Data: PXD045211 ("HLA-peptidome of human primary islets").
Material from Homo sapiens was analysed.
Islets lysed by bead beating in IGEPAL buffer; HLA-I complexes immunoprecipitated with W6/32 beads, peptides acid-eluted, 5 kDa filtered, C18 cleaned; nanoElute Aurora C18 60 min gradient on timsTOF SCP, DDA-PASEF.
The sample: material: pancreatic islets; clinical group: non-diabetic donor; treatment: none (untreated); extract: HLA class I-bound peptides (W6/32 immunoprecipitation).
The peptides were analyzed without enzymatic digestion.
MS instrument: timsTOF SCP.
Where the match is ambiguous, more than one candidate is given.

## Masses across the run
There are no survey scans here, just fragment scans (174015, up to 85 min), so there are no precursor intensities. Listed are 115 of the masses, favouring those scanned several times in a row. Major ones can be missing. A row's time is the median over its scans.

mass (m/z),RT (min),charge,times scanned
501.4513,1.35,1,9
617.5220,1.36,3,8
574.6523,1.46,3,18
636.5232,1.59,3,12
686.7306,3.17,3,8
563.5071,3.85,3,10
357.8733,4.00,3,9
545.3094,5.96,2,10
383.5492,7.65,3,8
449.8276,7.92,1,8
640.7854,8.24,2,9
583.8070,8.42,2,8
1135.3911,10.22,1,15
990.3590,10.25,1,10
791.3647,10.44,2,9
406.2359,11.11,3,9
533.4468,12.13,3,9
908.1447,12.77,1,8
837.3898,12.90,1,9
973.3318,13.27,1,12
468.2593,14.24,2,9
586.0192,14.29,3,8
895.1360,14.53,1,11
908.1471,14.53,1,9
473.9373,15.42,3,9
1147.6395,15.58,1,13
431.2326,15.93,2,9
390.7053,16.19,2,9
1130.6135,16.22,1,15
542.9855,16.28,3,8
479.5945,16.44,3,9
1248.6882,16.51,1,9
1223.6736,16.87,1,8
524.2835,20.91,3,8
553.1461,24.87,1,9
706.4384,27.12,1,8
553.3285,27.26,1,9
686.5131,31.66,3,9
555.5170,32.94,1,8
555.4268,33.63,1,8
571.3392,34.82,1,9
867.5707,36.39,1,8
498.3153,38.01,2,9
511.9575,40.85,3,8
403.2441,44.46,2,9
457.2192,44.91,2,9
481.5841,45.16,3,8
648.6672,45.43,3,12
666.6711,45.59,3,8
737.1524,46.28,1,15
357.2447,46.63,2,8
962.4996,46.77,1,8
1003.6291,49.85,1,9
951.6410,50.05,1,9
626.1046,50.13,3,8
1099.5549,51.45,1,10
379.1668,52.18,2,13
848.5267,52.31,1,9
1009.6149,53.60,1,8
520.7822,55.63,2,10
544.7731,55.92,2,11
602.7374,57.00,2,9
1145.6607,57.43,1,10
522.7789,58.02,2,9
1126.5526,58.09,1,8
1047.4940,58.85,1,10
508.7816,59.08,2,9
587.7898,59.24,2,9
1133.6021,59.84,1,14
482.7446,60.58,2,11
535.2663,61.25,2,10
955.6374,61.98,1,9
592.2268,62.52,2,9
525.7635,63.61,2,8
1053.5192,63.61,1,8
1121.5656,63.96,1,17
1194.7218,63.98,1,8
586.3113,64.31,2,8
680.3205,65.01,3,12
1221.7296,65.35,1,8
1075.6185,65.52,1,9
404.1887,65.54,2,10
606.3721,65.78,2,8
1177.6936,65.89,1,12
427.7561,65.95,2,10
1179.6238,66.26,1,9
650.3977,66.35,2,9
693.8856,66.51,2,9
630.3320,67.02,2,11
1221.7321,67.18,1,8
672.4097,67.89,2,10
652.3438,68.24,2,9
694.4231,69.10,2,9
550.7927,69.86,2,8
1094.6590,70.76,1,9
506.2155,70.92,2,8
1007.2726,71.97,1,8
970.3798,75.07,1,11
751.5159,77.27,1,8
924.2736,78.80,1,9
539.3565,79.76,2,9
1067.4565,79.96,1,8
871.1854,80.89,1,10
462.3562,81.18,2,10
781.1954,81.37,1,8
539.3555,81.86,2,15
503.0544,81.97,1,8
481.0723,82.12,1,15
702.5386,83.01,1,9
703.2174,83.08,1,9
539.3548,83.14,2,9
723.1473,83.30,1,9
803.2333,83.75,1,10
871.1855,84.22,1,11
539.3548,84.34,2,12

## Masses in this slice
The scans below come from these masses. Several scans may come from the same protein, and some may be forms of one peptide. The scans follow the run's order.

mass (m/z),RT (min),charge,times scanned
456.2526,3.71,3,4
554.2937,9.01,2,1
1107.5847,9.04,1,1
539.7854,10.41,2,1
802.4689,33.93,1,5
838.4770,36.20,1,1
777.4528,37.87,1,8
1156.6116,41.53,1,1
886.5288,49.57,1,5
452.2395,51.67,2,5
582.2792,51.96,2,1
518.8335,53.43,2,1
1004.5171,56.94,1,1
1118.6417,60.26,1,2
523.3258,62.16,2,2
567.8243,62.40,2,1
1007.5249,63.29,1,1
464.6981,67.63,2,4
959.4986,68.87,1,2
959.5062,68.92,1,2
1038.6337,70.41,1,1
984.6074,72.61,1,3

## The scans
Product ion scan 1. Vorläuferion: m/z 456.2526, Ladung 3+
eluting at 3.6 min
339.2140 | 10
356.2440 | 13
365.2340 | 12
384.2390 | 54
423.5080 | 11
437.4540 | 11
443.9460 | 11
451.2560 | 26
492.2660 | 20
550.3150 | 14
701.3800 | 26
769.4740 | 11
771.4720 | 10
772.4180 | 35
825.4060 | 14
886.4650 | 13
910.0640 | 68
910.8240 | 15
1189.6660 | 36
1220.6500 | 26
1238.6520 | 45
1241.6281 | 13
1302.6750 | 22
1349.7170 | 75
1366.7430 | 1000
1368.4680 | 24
Peak labels: nothing assigned
Shortlist: no reliable match

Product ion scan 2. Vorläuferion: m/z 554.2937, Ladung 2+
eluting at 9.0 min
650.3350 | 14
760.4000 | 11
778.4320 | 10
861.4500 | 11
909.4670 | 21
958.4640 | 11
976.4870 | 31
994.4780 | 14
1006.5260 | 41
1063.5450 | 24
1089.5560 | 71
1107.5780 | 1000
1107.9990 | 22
Peak labels: y6+ = 650.3350, b7+ = 760.4000, y7+ = 778.4320, b8+ = 861.4500, y8+ = 909.4670, b9-H2O+ = 958.4640, b9+ = 976.4870, y9+ = 1006.5260, prec+ = 1107.5780
Shortlist: {"TPMKSSKTDL": "90%"}
From: Phosphofurin acidic cluster sorting protein 1 (PACS1, Q6VY07)

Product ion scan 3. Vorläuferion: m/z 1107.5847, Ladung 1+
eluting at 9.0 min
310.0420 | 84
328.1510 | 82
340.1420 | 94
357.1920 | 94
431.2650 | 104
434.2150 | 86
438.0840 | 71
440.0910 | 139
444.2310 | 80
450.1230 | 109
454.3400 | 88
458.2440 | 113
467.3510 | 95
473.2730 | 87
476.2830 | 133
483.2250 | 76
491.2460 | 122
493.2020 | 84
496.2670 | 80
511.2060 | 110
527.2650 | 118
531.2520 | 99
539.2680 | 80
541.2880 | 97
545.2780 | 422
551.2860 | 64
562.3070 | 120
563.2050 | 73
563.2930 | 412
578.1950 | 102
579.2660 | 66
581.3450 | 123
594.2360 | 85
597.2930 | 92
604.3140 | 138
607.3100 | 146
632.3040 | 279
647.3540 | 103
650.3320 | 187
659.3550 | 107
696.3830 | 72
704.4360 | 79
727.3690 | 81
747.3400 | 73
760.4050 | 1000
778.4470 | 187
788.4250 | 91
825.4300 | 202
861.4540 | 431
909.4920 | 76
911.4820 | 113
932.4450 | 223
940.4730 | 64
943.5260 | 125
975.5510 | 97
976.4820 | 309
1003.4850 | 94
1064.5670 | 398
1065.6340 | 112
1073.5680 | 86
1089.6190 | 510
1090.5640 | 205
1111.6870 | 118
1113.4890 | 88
The same neutral mass as scan 2, in a different charge state and at about the same time. The peaks in common include scan 2's b7+, b8+, b9+, y6+ and y7+.
Peak labels: int PMK = 357.1920, int KSSK = 431.2650, int MKSS = 434.2150, int PMKS = 444.2310, b4+ = 458.2440, y4+ = 476.2830, b5-H2O+ = 527.2650, b5+ = 545.2780, y5+ = 563.2930, a6+ = 604.3140, b6+ = 632.3040, y6+ = 650.3320, int PMKSSK = 659.3550, b7+ = 760.4050, y7+ = 778.4470, b8+ = 861.4540, y8+ = 909.4920, b9+ = 976.4820, prec-NH3+ = 1090.5640
Shortlist: {"TPMKSSKTDL": "99%"}
From: Phosphofurin acidic cluster sorting protein 1 (PACS1, Q6VY07)

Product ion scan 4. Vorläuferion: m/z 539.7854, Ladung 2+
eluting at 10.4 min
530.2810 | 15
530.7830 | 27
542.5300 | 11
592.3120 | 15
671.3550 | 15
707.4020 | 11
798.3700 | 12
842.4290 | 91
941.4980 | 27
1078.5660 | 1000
Peak labels: prec-H2O++ = 530.7830, y6+ = 592.3120, b6+ = 671.3550, y8+ = 842.4290, y9+ = 941.4980, prec+ = 1078.5660
Shortlist: {"HVYSAISSSK": "90%"}
From: Cytoplasmic dynein 2 heavy chain 1 (DYNC2H1, Q8NCM8)

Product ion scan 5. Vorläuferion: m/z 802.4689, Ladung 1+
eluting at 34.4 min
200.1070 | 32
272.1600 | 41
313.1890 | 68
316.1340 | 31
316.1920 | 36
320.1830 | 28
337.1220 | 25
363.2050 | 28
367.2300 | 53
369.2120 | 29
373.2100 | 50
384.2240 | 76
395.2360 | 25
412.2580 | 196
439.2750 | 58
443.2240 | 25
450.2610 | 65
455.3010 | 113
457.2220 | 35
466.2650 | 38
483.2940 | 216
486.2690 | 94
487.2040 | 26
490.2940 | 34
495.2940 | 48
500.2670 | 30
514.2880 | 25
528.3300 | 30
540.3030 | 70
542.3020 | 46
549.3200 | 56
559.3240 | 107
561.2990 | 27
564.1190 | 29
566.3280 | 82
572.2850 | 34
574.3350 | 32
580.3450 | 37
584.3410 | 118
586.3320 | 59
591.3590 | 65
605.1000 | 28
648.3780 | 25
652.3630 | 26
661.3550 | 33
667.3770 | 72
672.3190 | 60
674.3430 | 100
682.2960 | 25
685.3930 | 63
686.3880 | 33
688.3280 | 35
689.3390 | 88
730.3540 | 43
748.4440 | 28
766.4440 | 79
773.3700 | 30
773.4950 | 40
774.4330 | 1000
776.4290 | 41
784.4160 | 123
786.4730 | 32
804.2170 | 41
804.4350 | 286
Peak labels: b2+ = 200.1070, int VAT = 272.1600, b3+ = 313.1890, y3+ = 320.1830, y4-H2O+ = 373.2100, b4-NH3+ = 395.2360, b4+ = 412.2580, a5+ = 455.3010, b5-NH3+ = 466.2650, b5+ = 483.2940, y5+ = 490.2940, b6-H2O+ = 566.3280, b6+ = 584.3410, b7-H2O+ = 667.3770, b7+ = 685.3930, b7+ 13C = 686.3880
Shortlist: {"AQIVATTV": "85%", "IAQVATIS": "10%"}
Different peptides fit this precursor.
From: Transient receptor potential cation channel subfamily V member 6 (TRPV6, Q9H1D0)

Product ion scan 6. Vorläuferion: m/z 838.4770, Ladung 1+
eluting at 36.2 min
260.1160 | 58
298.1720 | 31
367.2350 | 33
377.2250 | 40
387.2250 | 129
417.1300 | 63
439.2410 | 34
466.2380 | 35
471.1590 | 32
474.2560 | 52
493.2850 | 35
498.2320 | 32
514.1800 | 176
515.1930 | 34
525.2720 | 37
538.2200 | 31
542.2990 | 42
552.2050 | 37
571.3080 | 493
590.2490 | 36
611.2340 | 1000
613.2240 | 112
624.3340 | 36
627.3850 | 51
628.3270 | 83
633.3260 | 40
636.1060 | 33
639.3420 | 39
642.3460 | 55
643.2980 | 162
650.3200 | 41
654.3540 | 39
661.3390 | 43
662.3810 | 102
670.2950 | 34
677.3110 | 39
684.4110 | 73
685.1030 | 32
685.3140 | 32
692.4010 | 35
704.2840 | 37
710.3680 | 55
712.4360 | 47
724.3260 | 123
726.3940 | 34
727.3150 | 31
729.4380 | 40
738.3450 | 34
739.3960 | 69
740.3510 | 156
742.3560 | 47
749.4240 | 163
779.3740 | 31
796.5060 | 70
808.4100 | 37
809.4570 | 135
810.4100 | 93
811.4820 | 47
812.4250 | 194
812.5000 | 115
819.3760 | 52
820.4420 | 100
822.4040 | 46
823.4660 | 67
Peak labels: int SPL = 298.1720, y4+ = 387.2250, y5+ = 474.2560, y6+ = 571.3080, y7-H2O+ = 624.3340, y7+ = 642.3460, b7+ = 662.3810, y8+ = 739.3960, b8+ = 749.4240, prec-H2O+ = 820.4420
Shortlist: {"VPAPSPLSA": "95%"}
From: Reticulon-4 (RTN4, Q9NQC3)

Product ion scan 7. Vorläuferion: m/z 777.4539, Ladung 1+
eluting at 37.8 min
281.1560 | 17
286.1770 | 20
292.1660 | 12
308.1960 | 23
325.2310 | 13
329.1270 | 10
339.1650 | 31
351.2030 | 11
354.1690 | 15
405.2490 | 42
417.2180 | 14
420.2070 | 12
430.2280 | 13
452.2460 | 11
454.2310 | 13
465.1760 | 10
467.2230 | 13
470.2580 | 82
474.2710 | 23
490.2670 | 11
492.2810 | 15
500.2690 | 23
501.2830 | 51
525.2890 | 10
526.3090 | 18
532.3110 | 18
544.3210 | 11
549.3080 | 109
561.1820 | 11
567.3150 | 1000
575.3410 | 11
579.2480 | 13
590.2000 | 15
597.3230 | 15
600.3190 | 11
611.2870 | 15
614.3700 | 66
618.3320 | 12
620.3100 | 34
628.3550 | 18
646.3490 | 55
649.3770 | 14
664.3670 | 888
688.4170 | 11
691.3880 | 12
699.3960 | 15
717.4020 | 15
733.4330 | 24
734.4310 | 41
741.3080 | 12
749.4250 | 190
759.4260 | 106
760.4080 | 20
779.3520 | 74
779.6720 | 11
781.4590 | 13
Peak labels: y3+ = 286.1770, int PPP = 292.1660, b3+ = 308.1960, int PPSG = 339.1650, b4+ = 405.2490, y5-H2O+ = 452.2460, y5+ = 470.2580, b5-H2O+ = 474.2710, b5+ = 492.2810, b6+ = 549.3080, y6+ = 567.3150, b7-H2O+ = 628.3550, b7+ = 646.3490, y7+ = 664.3670, prec-H2O+ = 759.4260, prec-NH3+ = 760.4080
Shortlist: {"IPPPSGPL": "85%", "LPPPSPLG": "15%"}
Different peptides fit this precursor.
From: Cathepsin D (CTSD, P07339)

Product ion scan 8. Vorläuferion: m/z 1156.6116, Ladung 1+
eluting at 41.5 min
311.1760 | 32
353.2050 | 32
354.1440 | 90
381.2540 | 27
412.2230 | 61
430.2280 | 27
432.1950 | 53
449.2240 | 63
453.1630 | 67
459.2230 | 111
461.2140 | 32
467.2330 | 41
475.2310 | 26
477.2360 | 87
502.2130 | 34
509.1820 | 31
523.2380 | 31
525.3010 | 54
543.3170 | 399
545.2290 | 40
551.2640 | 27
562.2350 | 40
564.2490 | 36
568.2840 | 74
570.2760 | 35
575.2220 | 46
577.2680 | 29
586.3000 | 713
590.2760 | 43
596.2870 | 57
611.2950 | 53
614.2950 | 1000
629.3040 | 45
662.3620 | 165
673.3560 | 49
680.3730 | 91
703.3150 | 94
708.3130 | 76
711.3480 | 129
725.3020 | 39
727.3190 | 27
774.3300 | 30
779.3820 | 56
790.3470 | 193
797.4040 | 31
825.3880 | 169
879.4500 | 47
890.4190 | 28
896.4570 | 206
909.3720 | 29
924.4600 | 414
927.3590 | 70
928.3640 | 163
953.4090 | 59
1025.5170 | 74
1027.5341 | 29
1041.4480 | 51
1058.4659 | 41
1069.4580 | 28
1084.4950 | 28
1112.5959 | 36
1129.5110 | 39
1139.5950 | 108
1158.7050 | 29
Peak labels: int PNV = 311.1760, int SEH = 354.1440, int PNVT = 412.2230, int LSEH = 467.2330, b4+ = 477.2360, y5-H2O+ = 525.3010, y5+ = 543.3170, a5+ = 586.3000, b5-H2O+ = 596.2870, b5+ = 614.2950, y6-H2O+ = 662.3620, y6+ = 680.3730, b6+ = 711.3480, a7+ = 797.4040, b7+ = 825.3880, y8+ = 896.4570, b8+ = 924.4600, b9+ = 1025.5170
Shortlist: {"FLSEHPNVTL": "99%"}
From: DNA dC->dU-editing enzyme APOBEC-3B (APOBEC3B, Q9UH17)

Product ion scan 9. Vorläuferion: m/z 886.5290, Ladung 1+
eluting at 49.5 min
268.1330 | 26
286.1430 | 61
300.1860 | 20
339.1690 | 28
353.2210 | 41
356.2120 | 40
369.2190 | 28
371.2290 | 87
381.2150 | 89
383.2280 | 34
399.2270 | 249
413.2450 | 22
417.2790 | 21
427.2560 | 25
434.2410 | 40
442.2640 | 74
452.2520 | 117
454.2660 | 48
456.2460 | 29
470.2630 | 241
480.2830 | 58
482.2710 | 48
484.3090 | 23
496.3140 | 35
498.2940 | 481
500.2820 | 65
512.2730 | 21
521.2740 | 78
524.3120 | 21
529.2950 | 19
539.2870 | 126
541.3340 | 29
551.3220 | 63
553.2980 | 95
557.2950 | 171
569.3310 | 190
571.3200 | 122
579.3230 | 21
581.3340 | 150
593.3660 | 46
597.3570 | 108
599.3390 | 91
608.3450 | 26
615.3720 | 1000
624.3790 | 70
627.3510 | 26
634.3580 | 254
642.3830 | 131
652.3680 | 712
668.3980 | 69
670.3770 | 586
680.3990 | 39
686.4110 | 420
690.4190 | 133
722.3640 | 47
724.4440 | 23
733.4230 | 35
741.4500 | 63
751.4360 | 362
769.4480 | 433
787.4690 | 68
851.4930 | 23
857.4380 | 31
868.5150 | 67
Peak labels: int PTS-H2O = 268.1330, int PTS = 286.1430, b4+ = 369.2190, int PTSL = 399.2270, a5+ = 442.2640, b5-H2O+ = 452.2520, b5+ = 470.2630, int PTSLV = 498.2940, a6+ = 529.2950, b6-H2O+ = 539.2870, b6+ = 557.2950, y6-H2O+ = 597.3570, y6+ = 615.3720, a7+ = 642.3830, b7-H2O+ = 652.3680, y7-H2O+ = 668.3980, b7+ = 670.3770, y7+ = 686.4110, a8+ = 741.4500, b8-H2O+ = 751.4360, b8+ = 769.4480, prec-H2O+ = 868.5150
Shortlist: {"TVAPTSLVV": "99%"}
From: Transmembrane protein 209 (TMEM209, Q96SK2)
Likely also present: VPPPPPVAL (1+, m/z 886.54): y5+ = 496.3140, y6+ = 593.3660, y7+ = 690.4190, y8+ = 787.4690

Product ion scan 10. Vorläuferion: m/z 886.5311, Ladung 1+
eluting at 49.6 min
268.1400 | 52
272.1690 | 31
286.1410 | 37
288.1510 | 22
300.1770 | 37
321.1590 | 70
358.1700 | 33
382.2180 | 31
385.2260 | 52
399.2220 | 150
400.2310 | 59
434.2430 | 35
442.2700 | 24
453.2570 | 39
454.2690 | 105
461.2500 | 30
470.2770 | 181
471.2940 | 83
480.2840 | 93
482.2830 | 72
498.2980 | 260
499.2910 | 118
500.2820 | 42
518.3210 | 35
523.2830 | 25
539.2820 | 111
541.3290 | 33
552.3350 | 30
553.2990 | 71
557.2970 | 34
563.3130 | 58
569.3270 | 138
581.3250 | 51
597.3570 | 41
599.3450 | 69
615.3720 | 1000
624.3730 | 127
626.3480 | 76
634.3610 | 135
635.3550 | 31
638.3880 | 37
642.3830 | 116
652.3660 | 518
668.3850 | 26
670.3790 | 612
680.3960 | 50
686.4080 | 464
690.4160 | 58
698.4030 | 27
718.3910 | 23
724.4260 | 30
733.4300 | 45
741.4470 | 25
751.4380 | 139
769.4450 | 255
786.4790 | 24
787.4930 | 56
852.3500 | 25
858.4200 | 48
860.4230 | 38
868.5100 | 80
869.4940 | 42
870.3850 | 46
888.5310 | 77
Same precursor as scan 9 and at about the same time. Recurring here: scan 9's b6+, b7+, b8+, y6+ and y7+.
Peak labels: b3+ = 272.1690, int PTS = 286.1410, int PTSL = 399.2220, int PTSL 13C = 400.2310, int PTSLV = 498.2980, y5+ = 518.3210, b6-H2O+ = 539.2820, b6+ = 557.2970, y6-H2O+ = 597.3570, y6+ = 615.3720, a7+ = 642.3830, b7-H2O+ = 652.3660, y7-H2O+ = 668.3850, b7+ = 670.3790, y7+ = 686.4080, a8+ = 741.4470, b8-H2O+ = 751.4380, b8+ = 769.4450, prec-H2O+ = 868.5100, prec-NH3+ = 869.4940
Shortlist: {"TVAPTSLVV": "98%"}
From: Transmembrane protein 209 (TMEM209, Q96SK2)

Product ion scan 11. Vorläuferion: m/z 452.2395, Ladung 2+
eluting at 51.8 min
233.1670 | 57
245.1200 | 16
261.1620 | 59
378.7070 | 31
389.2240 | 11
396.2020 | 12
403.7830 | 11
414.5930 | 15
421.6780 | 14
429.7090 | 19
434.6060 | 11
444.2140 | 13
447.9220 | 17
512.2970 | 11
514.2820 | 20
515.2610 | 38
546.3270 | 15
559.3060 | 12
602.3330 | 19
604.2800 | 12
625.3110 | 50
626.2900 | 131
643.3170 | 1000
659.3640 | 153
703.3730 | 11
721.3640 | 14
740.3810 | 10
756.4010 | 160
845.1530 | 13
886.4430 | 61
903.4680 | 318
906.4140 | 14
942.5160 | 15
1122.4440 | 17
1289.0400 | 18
Peak labels: a2+ = 233.1670, y2+ = 245.1200, b2+ = 261.1620, b7++ = 378.7070, b3+ = 389.2240, y5+ = 515.2610, b5+ = 602.3330, y6-H2O+ = 625.3110, y6-NH3+ = 626.2900, y6+ = 643.3170, b6+ = 659.3640, b7+ = 756.4010, prec+ = 903.4680
Shortlist: {"FIQRGGPE": "99%"}
From: Alpha-ketoglutarate dehydrogenase component 4 (KGD4, P82909)

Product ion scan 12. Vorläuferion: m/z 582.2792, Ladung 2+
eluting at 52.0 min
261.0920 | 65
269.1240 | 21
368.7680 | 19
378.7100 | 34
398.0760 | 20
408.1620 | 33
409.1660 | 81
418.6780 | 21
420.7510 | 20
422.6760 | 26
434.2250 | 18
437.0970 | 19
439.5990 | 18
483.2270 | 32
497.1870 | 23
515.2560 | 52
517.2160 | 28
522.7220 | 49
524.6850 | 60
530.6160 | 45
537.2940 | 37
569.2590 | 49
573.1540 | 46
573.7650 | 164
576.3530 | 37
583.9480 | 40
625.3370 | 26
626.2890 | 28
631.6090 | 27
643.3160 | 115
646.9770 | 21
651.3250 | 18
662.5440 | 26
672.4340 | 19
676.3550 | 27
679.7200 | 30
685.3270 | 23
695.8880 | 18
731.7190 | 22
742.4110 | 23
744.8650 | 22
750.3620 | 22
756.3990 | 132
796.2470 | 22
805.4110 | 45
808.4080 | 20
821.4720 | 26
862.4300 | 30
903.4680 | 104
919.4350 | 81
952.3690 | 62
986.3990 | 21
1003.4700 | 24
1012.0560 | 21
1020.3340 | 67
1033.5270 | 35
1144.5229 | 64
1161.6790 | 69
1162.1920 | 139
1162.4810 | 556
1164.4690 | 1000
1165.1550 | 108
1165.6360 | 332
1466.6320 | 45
Relative to scan 11, the neutral mass is about 260.08 Da heavier. Recurring here: that scan's y5+ and y6+. Shifted by that mass: that scan's b5+ to 862.4300 (b7+ here), b6+ to 919.4350 (b8+ here).
Peak labels: b2+ = 261.0920, y7++ = 378.7100, b3+ = 408.1620, y5+ = 515.2560, prec-NH3++ = 573.7650, y6-NH3+ = 626.2890, y6+ = 643.3160, y7+ = 756.3990, b6+ = 805.4110, b7+ = 862.4300, y8+ = 903.4680, b8+ = 919.4350
Shortlist: {"MEFIQRGGPE": "99%"}
From: Alpha-ketoglutarate dehydrogenase component 4 (KGD4, P82909)

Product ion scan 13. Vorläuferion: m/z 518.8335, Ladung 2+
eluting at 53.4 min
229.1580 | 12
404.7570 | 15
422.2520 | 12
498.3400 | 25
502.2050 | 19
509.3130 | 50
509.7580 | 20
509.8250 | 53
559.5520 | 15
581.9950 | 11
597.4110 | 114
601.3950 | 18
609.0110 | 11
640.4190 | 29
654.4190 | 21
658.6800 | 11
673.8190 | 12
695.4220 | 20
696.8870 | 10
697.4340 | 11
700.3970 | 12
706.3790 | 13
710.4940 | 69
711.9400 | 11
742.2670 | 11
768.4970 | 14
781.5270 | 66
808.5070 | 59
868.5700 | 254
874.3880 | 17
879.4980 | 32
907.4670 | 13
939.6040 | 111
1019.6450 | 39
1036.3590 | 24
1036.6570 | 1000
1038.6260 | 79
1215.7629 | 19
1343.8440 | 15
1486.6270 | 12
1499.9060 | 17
Peak labels: y2+ = 229.1580, b8++ = 404.7570, y4+ = 498.3400, prec-H2O++ = 509.8250, y5+ = 597.4110, b7+ = 695.4220, y6+ = 710.4940, y7+ = 781.5270, b8+ = 808.5070, y8+ = 868.5700, y9+ = 939.6040, prec+ = 1036.6570
Shortlist: {"PASALVRIPL": "99%"}
From: Cathepsin D (CTSD, P07339)

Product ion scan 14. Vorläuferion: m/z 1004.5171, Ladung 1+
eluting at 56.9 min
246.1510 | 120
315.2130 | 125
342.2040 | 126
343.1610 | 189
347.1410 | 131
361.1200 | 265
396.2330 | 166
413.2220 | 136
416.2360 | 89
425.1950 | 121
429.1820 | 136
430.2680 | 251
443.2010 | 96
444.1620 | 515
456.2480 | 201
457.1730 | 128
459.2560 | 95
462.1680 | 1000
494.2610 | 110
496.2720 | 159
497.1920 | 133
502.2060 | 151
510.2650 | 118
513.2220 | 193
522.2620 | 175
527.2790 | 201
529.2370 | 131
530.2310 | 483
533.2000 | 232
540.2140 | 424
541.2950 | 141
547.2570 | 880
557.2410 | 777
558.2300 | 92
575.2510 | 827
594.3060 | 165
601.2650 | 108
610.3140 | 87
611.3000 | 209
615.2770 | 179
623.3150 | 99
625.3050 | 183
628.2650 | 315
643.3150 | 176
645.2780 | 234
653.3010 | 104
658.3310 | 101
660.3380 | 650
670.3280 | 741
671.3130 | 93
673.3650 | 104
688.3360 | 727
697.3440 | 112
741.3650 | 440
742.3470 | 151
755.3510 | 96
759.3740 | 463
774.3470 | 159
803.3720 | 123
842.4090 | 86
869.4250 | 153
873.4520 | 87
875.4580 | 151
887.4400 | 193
Peak labels: int DLL = 342.2040, int NDL = 343.1610, b3+ = 347.1410, int MND = 361.1200, y4+ = 430.2680, b4-H2O+ = 444.1620, int NDLL = 456.2480, b4+ = 462.1680, a5+ = 547.2570, b5-H2O+ = 557.2410, b5-NH3+ = 558.2300, b5+ = 575.2510, a6+ = 660.3380, b6-H2O+ = 670.3280, b6-NH3+ = 671.3130, b6+ = 688.3360, b7-H2O+ = 741.3650, b7-NH3+ = 742.3470, b7+ = 759.3740, b8-H2O+ = 869.4250, b8+ = 887.4400
Shortlist: {"TMNDLLAQV": "99%"}
From: AP-1 complex subunit gamma-like 2 (AP1G2, O75843)

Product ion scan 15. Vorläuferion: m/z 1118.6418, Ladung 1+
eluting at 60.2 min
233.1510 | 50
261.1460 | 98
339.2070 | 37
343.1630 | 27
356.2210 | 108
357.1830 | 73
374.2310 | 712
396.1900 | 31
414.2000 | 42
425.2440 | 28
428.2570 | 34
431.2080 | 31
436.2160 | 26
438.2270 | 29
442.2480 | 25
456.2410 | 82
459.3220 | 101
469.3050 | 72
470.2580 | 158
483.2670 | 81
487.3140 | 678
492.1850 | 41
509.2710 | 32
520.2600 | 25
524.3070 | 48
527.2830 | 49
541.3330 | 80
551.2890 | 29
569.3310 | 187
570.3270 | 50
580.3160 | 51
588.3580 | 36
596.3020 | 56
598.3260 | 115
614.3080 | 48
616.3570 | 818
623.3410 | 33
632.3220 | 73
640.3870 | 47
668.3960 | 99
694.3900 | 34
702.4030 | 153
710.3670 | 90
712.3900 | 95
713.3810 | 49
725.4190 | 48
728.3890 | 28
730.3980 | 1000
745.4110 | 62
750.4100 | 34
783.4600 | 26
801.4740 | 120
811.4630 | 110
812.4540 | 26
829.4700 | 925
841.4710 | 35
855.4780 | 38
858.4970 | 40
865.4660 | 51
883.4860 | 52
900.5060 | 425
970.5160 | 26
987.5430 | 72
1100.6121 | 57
Peak labels: y6-NH3+ = 728.3890, y6+ = 745.4110, a6+ = 801.4740, b6-H2O+ = 811.4630, b6-NH3+ = 812.4540, b6+ = 829.4700, y7-NH3+ = 841.4710, y7+ = 858.4970, b8-NH3+ = 970.5160, b8+ = 987.5430, prec-H2O+ = 1100.6121
Shortlist: {"PYIIRWSAL": "85%"}

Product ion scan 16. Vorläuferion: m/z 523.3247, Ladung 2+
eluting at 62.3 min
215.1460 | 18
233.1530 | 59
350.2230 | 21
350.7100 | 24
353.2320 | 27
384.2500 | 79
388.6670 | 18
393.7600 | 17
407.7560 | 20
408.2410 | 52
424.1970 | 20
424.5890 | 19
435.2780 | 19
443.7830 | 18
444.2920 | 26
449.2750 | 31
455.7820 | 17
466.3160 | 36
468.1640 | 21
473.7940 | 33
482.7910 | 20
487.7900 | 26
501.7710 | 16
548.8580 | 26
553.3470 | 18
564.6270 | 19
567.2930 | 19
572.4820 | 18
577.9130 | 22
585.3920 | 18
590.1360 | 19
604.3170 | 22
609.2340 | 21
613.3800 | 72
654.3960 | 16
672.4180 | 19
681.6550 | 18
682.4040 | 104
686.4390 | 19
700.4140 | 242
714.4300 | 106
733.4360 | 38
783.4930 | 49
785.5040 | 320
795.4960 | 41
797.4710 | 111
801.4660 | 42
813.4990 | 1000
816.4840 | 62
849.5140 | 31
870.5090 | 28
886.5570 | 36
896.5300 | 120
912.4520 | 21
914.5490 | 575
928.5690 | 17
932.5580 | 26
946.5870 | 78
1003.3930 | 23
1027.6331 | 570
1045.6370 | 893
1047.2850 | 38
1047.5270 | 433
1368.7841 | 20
Peak labels: y2-H2O+ = 215.1460, y2+ = 233.1530, b6++ = 350.7100, b3+ = 353.2320, b4-NH3+ = 449.2750, b4+ = 466.3160, y8++ = 473.7940, a5+ = 585.3920, b5+ = 613.3800, a6+ = 672.4180, b6-H2O+ = 682.4040, b6+ = 700.4140, int PRLFSL = 714.4300, a7+ = 785.5040, b7-H2O+ = 795.4960, b7+ = 813.4990, y7+ = 849.5140, a8+ = 886.5570, b8-H2O+ = 896.5300, b8+ = 914.5490, y8-H2O+ = 928.5690, y8+ = 946.5870, prec+ = 1045.6370
Shortlist: {"VPRLFSLTL": "99%"}
From: Phosphofurin acidic cluster sorting protein 1 (PACS1, Q6VY07)

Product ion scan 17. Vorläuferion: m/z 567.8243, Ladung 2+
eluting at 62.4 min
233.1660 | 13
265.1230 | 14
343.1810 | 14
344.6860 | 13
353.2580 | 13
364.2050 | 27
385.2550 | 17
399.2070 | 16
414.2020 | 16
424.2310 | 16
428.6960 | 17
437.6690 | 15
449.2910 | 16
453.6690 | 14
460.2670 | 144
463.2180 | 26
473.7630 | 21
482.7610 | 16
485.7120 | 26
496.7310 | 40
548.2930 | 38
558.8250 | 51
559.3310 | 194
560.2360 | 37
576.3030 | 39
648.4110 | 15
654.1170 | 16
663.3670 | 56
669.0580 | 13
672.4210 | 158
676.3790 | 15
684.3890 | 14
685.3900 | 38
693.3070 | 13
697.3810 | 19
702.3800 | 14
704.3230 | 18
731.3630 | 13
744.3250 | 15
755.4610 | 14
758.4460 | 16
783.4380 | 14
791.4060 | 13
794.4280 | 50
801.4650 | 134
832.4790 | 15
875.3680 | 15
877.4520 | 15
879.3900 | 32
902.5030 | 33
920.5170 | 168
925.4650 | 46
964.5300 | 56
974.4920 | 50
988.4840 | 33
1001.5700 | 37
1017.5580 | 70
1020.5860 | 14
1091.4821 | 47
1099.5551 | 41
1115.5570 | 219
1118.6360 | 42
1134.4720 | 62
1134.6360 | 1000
Peak labels: y3+ = 460.2670, b4+ = 463.2180, y7-H2O++ = 473.7630, y7++ = 482.7610, prec-H2O++ = 558.8250, y4+ = 559.3310, b5+ = 576.3030, y5+ = 672.4210, y6-H2O+ = 783.4380, y6+ = 801.4650, y7+ = 964.5300, b8+ = 1017.5580, prec+ = 1134.6360
Shortlist: {"GLYELVWRV": "98%"}
From: Dehydrodolichyl diphosphate synthase complex subunit NUS1 (NUS1, Q96E22)

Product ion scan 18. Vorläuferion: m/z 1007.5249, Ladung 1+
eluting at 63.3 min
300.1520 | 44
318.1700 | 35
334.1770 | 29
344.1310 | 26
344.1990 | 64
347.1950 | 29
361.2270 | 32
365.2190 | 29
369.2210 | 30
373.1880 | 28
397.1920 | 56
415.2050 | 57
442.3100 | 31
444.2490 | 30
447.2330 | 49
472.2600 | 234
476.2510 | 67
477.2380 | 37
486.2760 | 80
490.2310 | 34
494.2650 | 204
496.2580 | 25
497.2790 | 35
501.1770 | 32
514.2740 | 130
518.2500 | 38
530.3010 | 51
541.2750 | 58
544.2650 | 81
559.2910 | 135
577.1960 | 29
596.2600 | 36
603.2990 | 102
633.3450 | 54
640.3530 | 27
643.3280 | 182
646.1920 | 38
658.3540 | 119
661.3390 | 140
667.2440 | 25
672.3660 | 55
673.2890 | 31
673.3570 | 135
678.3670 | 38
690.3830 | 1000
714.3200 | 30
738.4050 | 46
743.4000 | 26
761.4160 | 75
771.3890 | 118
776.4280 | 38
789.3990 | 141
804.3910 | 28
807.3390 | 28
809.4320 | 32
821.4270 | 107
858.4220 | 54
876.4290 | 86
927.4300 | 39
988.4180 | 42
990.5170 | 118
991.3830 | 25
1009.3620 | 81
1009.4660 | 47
Peak labels: int PVF = 344.1990, y3+ = 347.1950, b4-H2O+ = 397.1920, b4+ = 415.2050, int PVFQ = 472.2600, y4-H2O+ = 476.2510, y4-NH3+ = 477.2380, a5+ = 486.2760, y4+ = 494.2650, b5-H2O+ = 496.2580, b5+ = 514.2740, int PVFQS = 559.2910, a6+ = 633.3450, b6-H2O+ = 643.3280, b6+ = 661.3390, y6-H2O+ = 672.3660, y6-NH3+ = 673.3570, y6+ = 690.3830, a7+ = 761.4160, b7-H2O+ = 771.3890, b7+ = 789.3990, y7-NH3+ = 804.3910, y7+ = 821.4270, b8-H2O+ = 858.4220, b8+ = 876.4290, prec-NH3+ = 990.5170
Shortlist: {"VSMPVFQSL": "99%"}
From: ER degradation-enhancing alpha-mannosidase-like protein 2 (EDEM2, Q9BV94)

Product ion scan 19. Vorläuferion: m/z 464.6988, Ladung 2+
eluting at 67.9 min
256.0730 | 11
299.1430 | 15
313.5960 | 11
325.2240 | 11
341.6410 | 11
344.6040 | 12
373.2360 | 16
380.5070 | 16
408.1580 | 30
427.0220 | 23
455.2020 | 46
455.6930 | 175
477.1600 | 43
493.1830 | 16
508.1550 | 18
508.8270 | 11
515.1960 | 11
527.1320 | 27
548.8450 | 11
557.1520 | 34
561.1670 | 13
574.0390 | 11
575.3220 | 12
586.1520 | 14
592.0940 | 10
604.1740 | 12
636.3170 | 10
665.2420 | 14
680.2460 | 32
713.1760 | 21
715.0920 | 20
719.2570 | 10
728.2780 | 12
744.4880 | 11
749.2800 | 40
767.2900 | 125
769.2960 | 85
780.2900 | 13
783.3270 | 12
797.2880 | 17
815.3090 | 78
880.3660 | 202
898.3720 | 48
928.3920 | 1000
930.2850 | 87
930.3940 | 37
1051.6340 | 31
Peak labels: nothing assigned
Shortlist: unidentified

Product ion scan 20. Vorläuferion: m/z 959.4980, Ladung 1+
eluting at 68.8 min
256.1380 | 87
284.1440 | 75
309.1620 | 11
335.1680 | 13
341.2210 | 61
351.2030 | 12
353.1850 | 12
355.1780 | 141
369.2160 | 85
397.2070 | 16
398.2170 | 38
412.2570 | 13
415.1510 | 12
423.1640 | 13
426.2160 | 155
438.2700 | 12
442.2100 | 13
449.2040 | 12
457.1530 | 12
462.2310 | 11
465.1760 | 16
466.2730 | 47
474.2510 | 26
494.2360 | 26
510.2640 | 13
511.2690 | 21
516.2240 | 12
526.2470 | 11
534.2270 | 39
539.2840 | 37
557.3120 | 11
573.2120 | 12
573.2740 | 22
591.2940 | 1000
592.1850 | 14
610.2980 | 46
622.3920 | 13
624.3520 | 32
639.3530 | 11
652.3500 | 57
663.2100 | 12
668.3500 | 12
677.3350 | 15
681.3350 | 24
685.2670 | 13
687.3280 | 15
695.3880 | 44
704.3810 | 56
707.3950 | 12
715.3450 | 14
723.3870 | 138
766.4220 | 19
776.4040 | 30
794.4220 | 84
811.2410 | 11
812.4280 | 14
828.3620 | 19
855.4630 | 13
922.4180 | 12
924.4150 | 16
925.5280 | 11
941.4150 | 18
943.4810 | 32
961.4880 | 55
Peak labels: int PW = 284.1440, a4+ = 341.2210, b4-H2O+ = 351.2030, int PWA = 355.1780, b4+ = 369.2160, int PWAA = 426.2160, a5+ = 438.2700, b5+ = 466.2730, y4+ = 494.2360, y5+ = 591.2940, a6+ = 624.3520, b6+ = 652.3500, a7+ = 695.3880, y6+ = 704.3810, b7+ = 723.3870, a8+ = 766.4220, b8-H2O+ = 776.4040, b8+ = 794.4220
Shortlist: {"SPAIPWAAF": "99%"}
From: Coiled-coil domain-containing protein 91 (CCDC91, Q7Z6B0)

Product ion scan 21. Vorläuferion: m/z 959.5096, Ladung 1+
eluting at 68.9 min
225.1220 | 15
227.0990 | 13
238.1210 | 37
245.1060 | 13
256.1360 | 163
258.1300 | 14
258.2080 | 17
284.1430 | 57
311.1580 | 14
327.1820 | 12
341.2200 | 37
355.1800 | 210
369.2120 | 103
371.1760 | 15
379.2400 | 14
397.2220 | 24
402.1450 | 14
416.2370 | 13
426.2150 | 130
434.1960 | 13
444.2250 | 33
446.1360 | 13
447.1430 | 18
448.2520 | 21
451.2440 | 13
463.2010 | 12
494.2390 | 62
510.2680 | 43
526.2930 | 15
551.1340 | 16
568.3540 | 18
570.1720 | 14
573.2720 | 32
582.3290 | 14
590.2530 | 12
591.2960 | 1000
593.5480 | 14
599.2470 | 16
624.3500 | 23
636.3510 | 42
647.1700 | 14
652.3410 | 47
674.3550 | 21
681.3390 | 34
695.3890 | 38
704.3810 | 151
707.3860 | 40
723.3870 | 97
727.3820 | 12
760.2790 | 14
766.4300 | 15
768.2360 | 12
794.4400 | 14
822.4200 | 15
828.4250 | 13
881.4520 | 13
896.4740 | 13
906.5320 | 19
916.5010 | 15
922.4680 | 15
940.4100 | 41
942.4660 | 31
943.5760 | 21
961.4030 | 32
Same precursor as scan 20 and at about the same time. The peaks in common include scan 20's b4+, b6+, b7+, b8+, y4+, y5+ and y6+.
Peak labels: b3+ = 256.1360, int WA = 258.1300, int PW = 284.1430, a4+ = 341.2200, int PWA = 355.1800, b4+ = 369.2120, int PAIP = 379.2400, int IPW = 397.2220, int PWAA = 426.2150, b5-H2O+ = 448.2520, y4+ = 494.2390, y5+ = 591.2960, a6+ = 624.3500, int PAIPWA = 636.3510, b6+ = 652.3410, a7+ = 695.3890, y6+ = 704.3810, b7+ = 723.3870, a8+ = 766.4300, b8+ = 794.4400, prec-NH3+ = 942.4660
Shortlist: {"SPAIPWAAF": "99%"}
From: Coiled-coil domain-containing protein 91 (CCDC91, Q7Z6B0)

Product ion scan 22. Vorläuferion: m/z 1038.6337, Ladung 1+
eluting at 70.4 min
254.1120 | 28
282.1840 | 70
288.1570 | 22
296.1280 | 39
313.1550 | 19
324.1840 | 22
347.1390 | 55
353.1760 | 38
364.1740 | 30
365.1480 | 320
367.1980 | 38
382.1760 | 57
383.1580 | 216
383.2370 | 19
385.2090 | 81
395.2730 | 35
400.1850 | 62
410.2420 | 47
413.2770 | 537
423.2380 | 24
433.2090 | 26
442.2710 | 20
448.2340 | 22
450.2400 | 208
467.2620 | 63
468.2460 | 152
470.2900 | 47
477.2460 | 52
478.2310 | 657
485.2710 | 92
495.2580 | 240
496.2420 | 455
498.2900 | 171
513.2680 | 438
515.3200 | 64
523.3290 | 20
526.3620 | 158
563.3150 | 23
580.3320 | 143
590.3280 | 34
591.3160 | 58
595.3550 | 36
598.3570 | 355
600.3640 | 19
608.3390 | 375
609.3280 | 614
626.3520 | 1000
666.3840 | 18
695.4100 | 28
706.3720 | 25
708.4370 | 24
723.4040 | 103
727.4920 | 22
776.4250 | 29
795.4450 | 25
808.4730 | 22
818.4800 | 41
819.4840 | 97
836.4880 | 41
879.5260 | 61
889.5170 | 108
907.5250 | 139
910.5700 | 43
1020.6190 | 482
Peak labels: int PLA = 282.1840, int SSL = 288.1570, b3+ = 313.1550, int PSSL = 385.2090, y4-H2O+ = 395.2730, b4+ = 400.1850, y4+ = 413.2770, a5+ = 485.2710, b5-H2O+ = 495.2580, b5-NH3+ = 496.2420, int PSSLL = 498.2900, b5+ = 513.2680, y5+ = 526.3620, int PSSLLP = 595.3550, a6+ = 598.3570, b6-H2O+ = 608.3390, b6-NH3+ = 609.3280, b6+ = 626.3520, a7+ = 695.4100, b7-NH3+ = 706.3720, b7+ = 723.4040, b8-H2O+ = 818.4800, b8+ = 836.4880, a9+ = 879.5260, b9-H2O+ = 889.5170, b9+ = 907.5250, y9+ = 910.5700, prec-H2O+ = 1020.6190
Shortlist: {"QPSSLLPLAL": "99%"}
From: Cathepsin D (CTSD, P07339)

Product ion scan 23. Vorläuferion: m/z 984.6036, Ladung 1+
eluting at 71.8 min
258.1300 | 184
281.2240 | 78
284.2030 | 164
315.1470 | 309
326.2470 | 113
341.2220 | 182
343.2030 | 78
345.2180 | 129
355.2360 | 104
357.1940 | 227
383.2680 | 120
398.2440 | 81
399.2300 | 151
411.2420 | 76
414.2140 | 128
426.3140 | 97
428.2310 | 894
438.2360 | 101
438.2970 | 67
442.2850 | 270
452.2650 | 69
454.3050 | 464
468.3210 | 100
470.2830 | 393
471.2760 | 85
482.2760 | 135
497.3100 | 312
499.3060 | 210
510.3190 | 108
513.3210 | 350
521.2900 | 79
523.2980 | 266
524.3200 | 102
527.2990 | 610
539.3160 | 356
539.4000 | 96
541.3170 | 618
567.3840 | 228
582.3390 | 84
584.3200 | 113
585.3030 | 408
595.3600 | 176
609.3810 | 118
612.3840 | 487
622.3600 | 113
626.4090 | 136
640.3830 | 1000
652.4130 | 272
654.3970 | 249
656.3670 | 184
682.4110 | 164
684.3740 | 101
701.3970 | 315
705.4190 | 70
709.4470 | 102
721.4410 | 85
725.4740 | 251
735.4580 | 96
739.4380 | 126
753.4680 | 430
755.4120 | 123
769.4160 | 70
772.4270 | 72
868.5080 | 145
Peak labels: b3+ = 284.2030, int AWG = 315.1470, int LLN = 341.2220, y3+ = 345.2180, int WGL = 357.1940, int GLLN = 398.2440, int LAWG = 428.2310, a4+ = 442.2850, b4-H2O+ = 452.2650, b4+ = 470.2830, a5+ = 499.3060, b5+ = 527.2990, a6+ = 612.3840, b6-H2O+ = 622.3600, b6+ = 640.3830, y6-NH3+ = 684.3740, y6+ = 701.3970, a7+ = 725.4740, b7-H2O+ = 735.4580, b7+ = 753.4680, y7-NH3+ = 755.4120, y7+ = 772.4270, y8-NH3+ = 868.5080
Shortlist: {"VLAWGLLNV": "99%"}
From: Transmembrane protein 209 (TMEM209, Q96SK2)

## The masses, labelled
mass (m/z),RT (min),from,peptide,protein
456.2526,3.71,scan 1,unlabelled,-
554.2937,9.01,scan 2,TPMKSSKTDL,PACS1
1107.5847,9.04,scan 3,TPMKSSKTDL,PACS1
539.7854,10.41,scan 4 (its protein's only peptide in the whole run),HVYSAISSSK,DYNC2H1 (rests on one peptide)
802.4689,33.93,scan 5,AQIVATTV,TRPV6
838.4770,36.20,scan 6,VPAPSPLSA,RTN4
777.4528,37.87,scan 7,IPPPSGPL,CTSD
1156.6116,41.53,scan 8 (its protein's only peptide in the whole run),FLSEHPNVTL,APOBEC3B (rests on one peptide)
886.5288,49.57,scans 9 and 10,TVAPTSLVV,TMEM209
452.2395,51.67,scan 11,FIQRGGPE,KGD4
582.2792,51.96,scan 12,MEFIQRGGPE,KGD4
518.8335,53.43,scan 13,PASALVRIPL,CTSD
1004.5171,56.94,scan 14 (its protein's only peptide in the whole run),TMNDLLAQV,AP1G2 (rests on one peptide)
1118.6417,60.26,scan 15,PYIIRWSAL,-
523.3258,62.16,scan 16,VPRLFSLTL,PACS1
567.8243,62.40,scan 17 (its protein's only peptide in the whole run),GLYELVWRV,NUS1 (rests on one peptide)
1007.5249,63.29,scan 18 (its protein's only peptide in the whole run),VSMPVFQSL,EDEM2 (rests on one peptide)
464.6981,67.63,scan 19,unlabelled,-
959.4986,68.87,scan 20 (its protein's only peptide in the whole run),SPAIPWAAF,CCDC91 (rests on one peptide)
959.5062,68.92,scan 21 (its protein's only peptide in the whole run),SPAIPWAAF,CCDC91 (rests on one peptide)
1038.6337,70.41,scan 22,QPSSLLPLAL,CTSD
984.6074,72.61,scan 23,VLAWGLLNV,TMEM209

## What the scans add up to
- Scans 2, 3 and 16: 2 peptides of Phosphofurin acidic cluster sorting protein 1 (PACS1, Q6VY07). These scans cover residues 117-125 and 481-490 of its 963 residues.
- Scans 7, 13 and 22: 3 peptides of Cathepsin D (CTSD, P07339). These scans cover residues 2-11, 17-26 and 375-382 of its 412 residues.
- Scans 9, 10 and 23: 2 peptides of Transmembrane protein 209 (TMEM209, Q96SK2). These scans cover residues 29-37 and 89-97 of its 561 residues.
- Scans 11 and 12: 2 peptides of Alpha-ketoglutarate dehydrogenase component 4 (KGD4, P82909). These scans cover residues 94-103 of its 103 residues.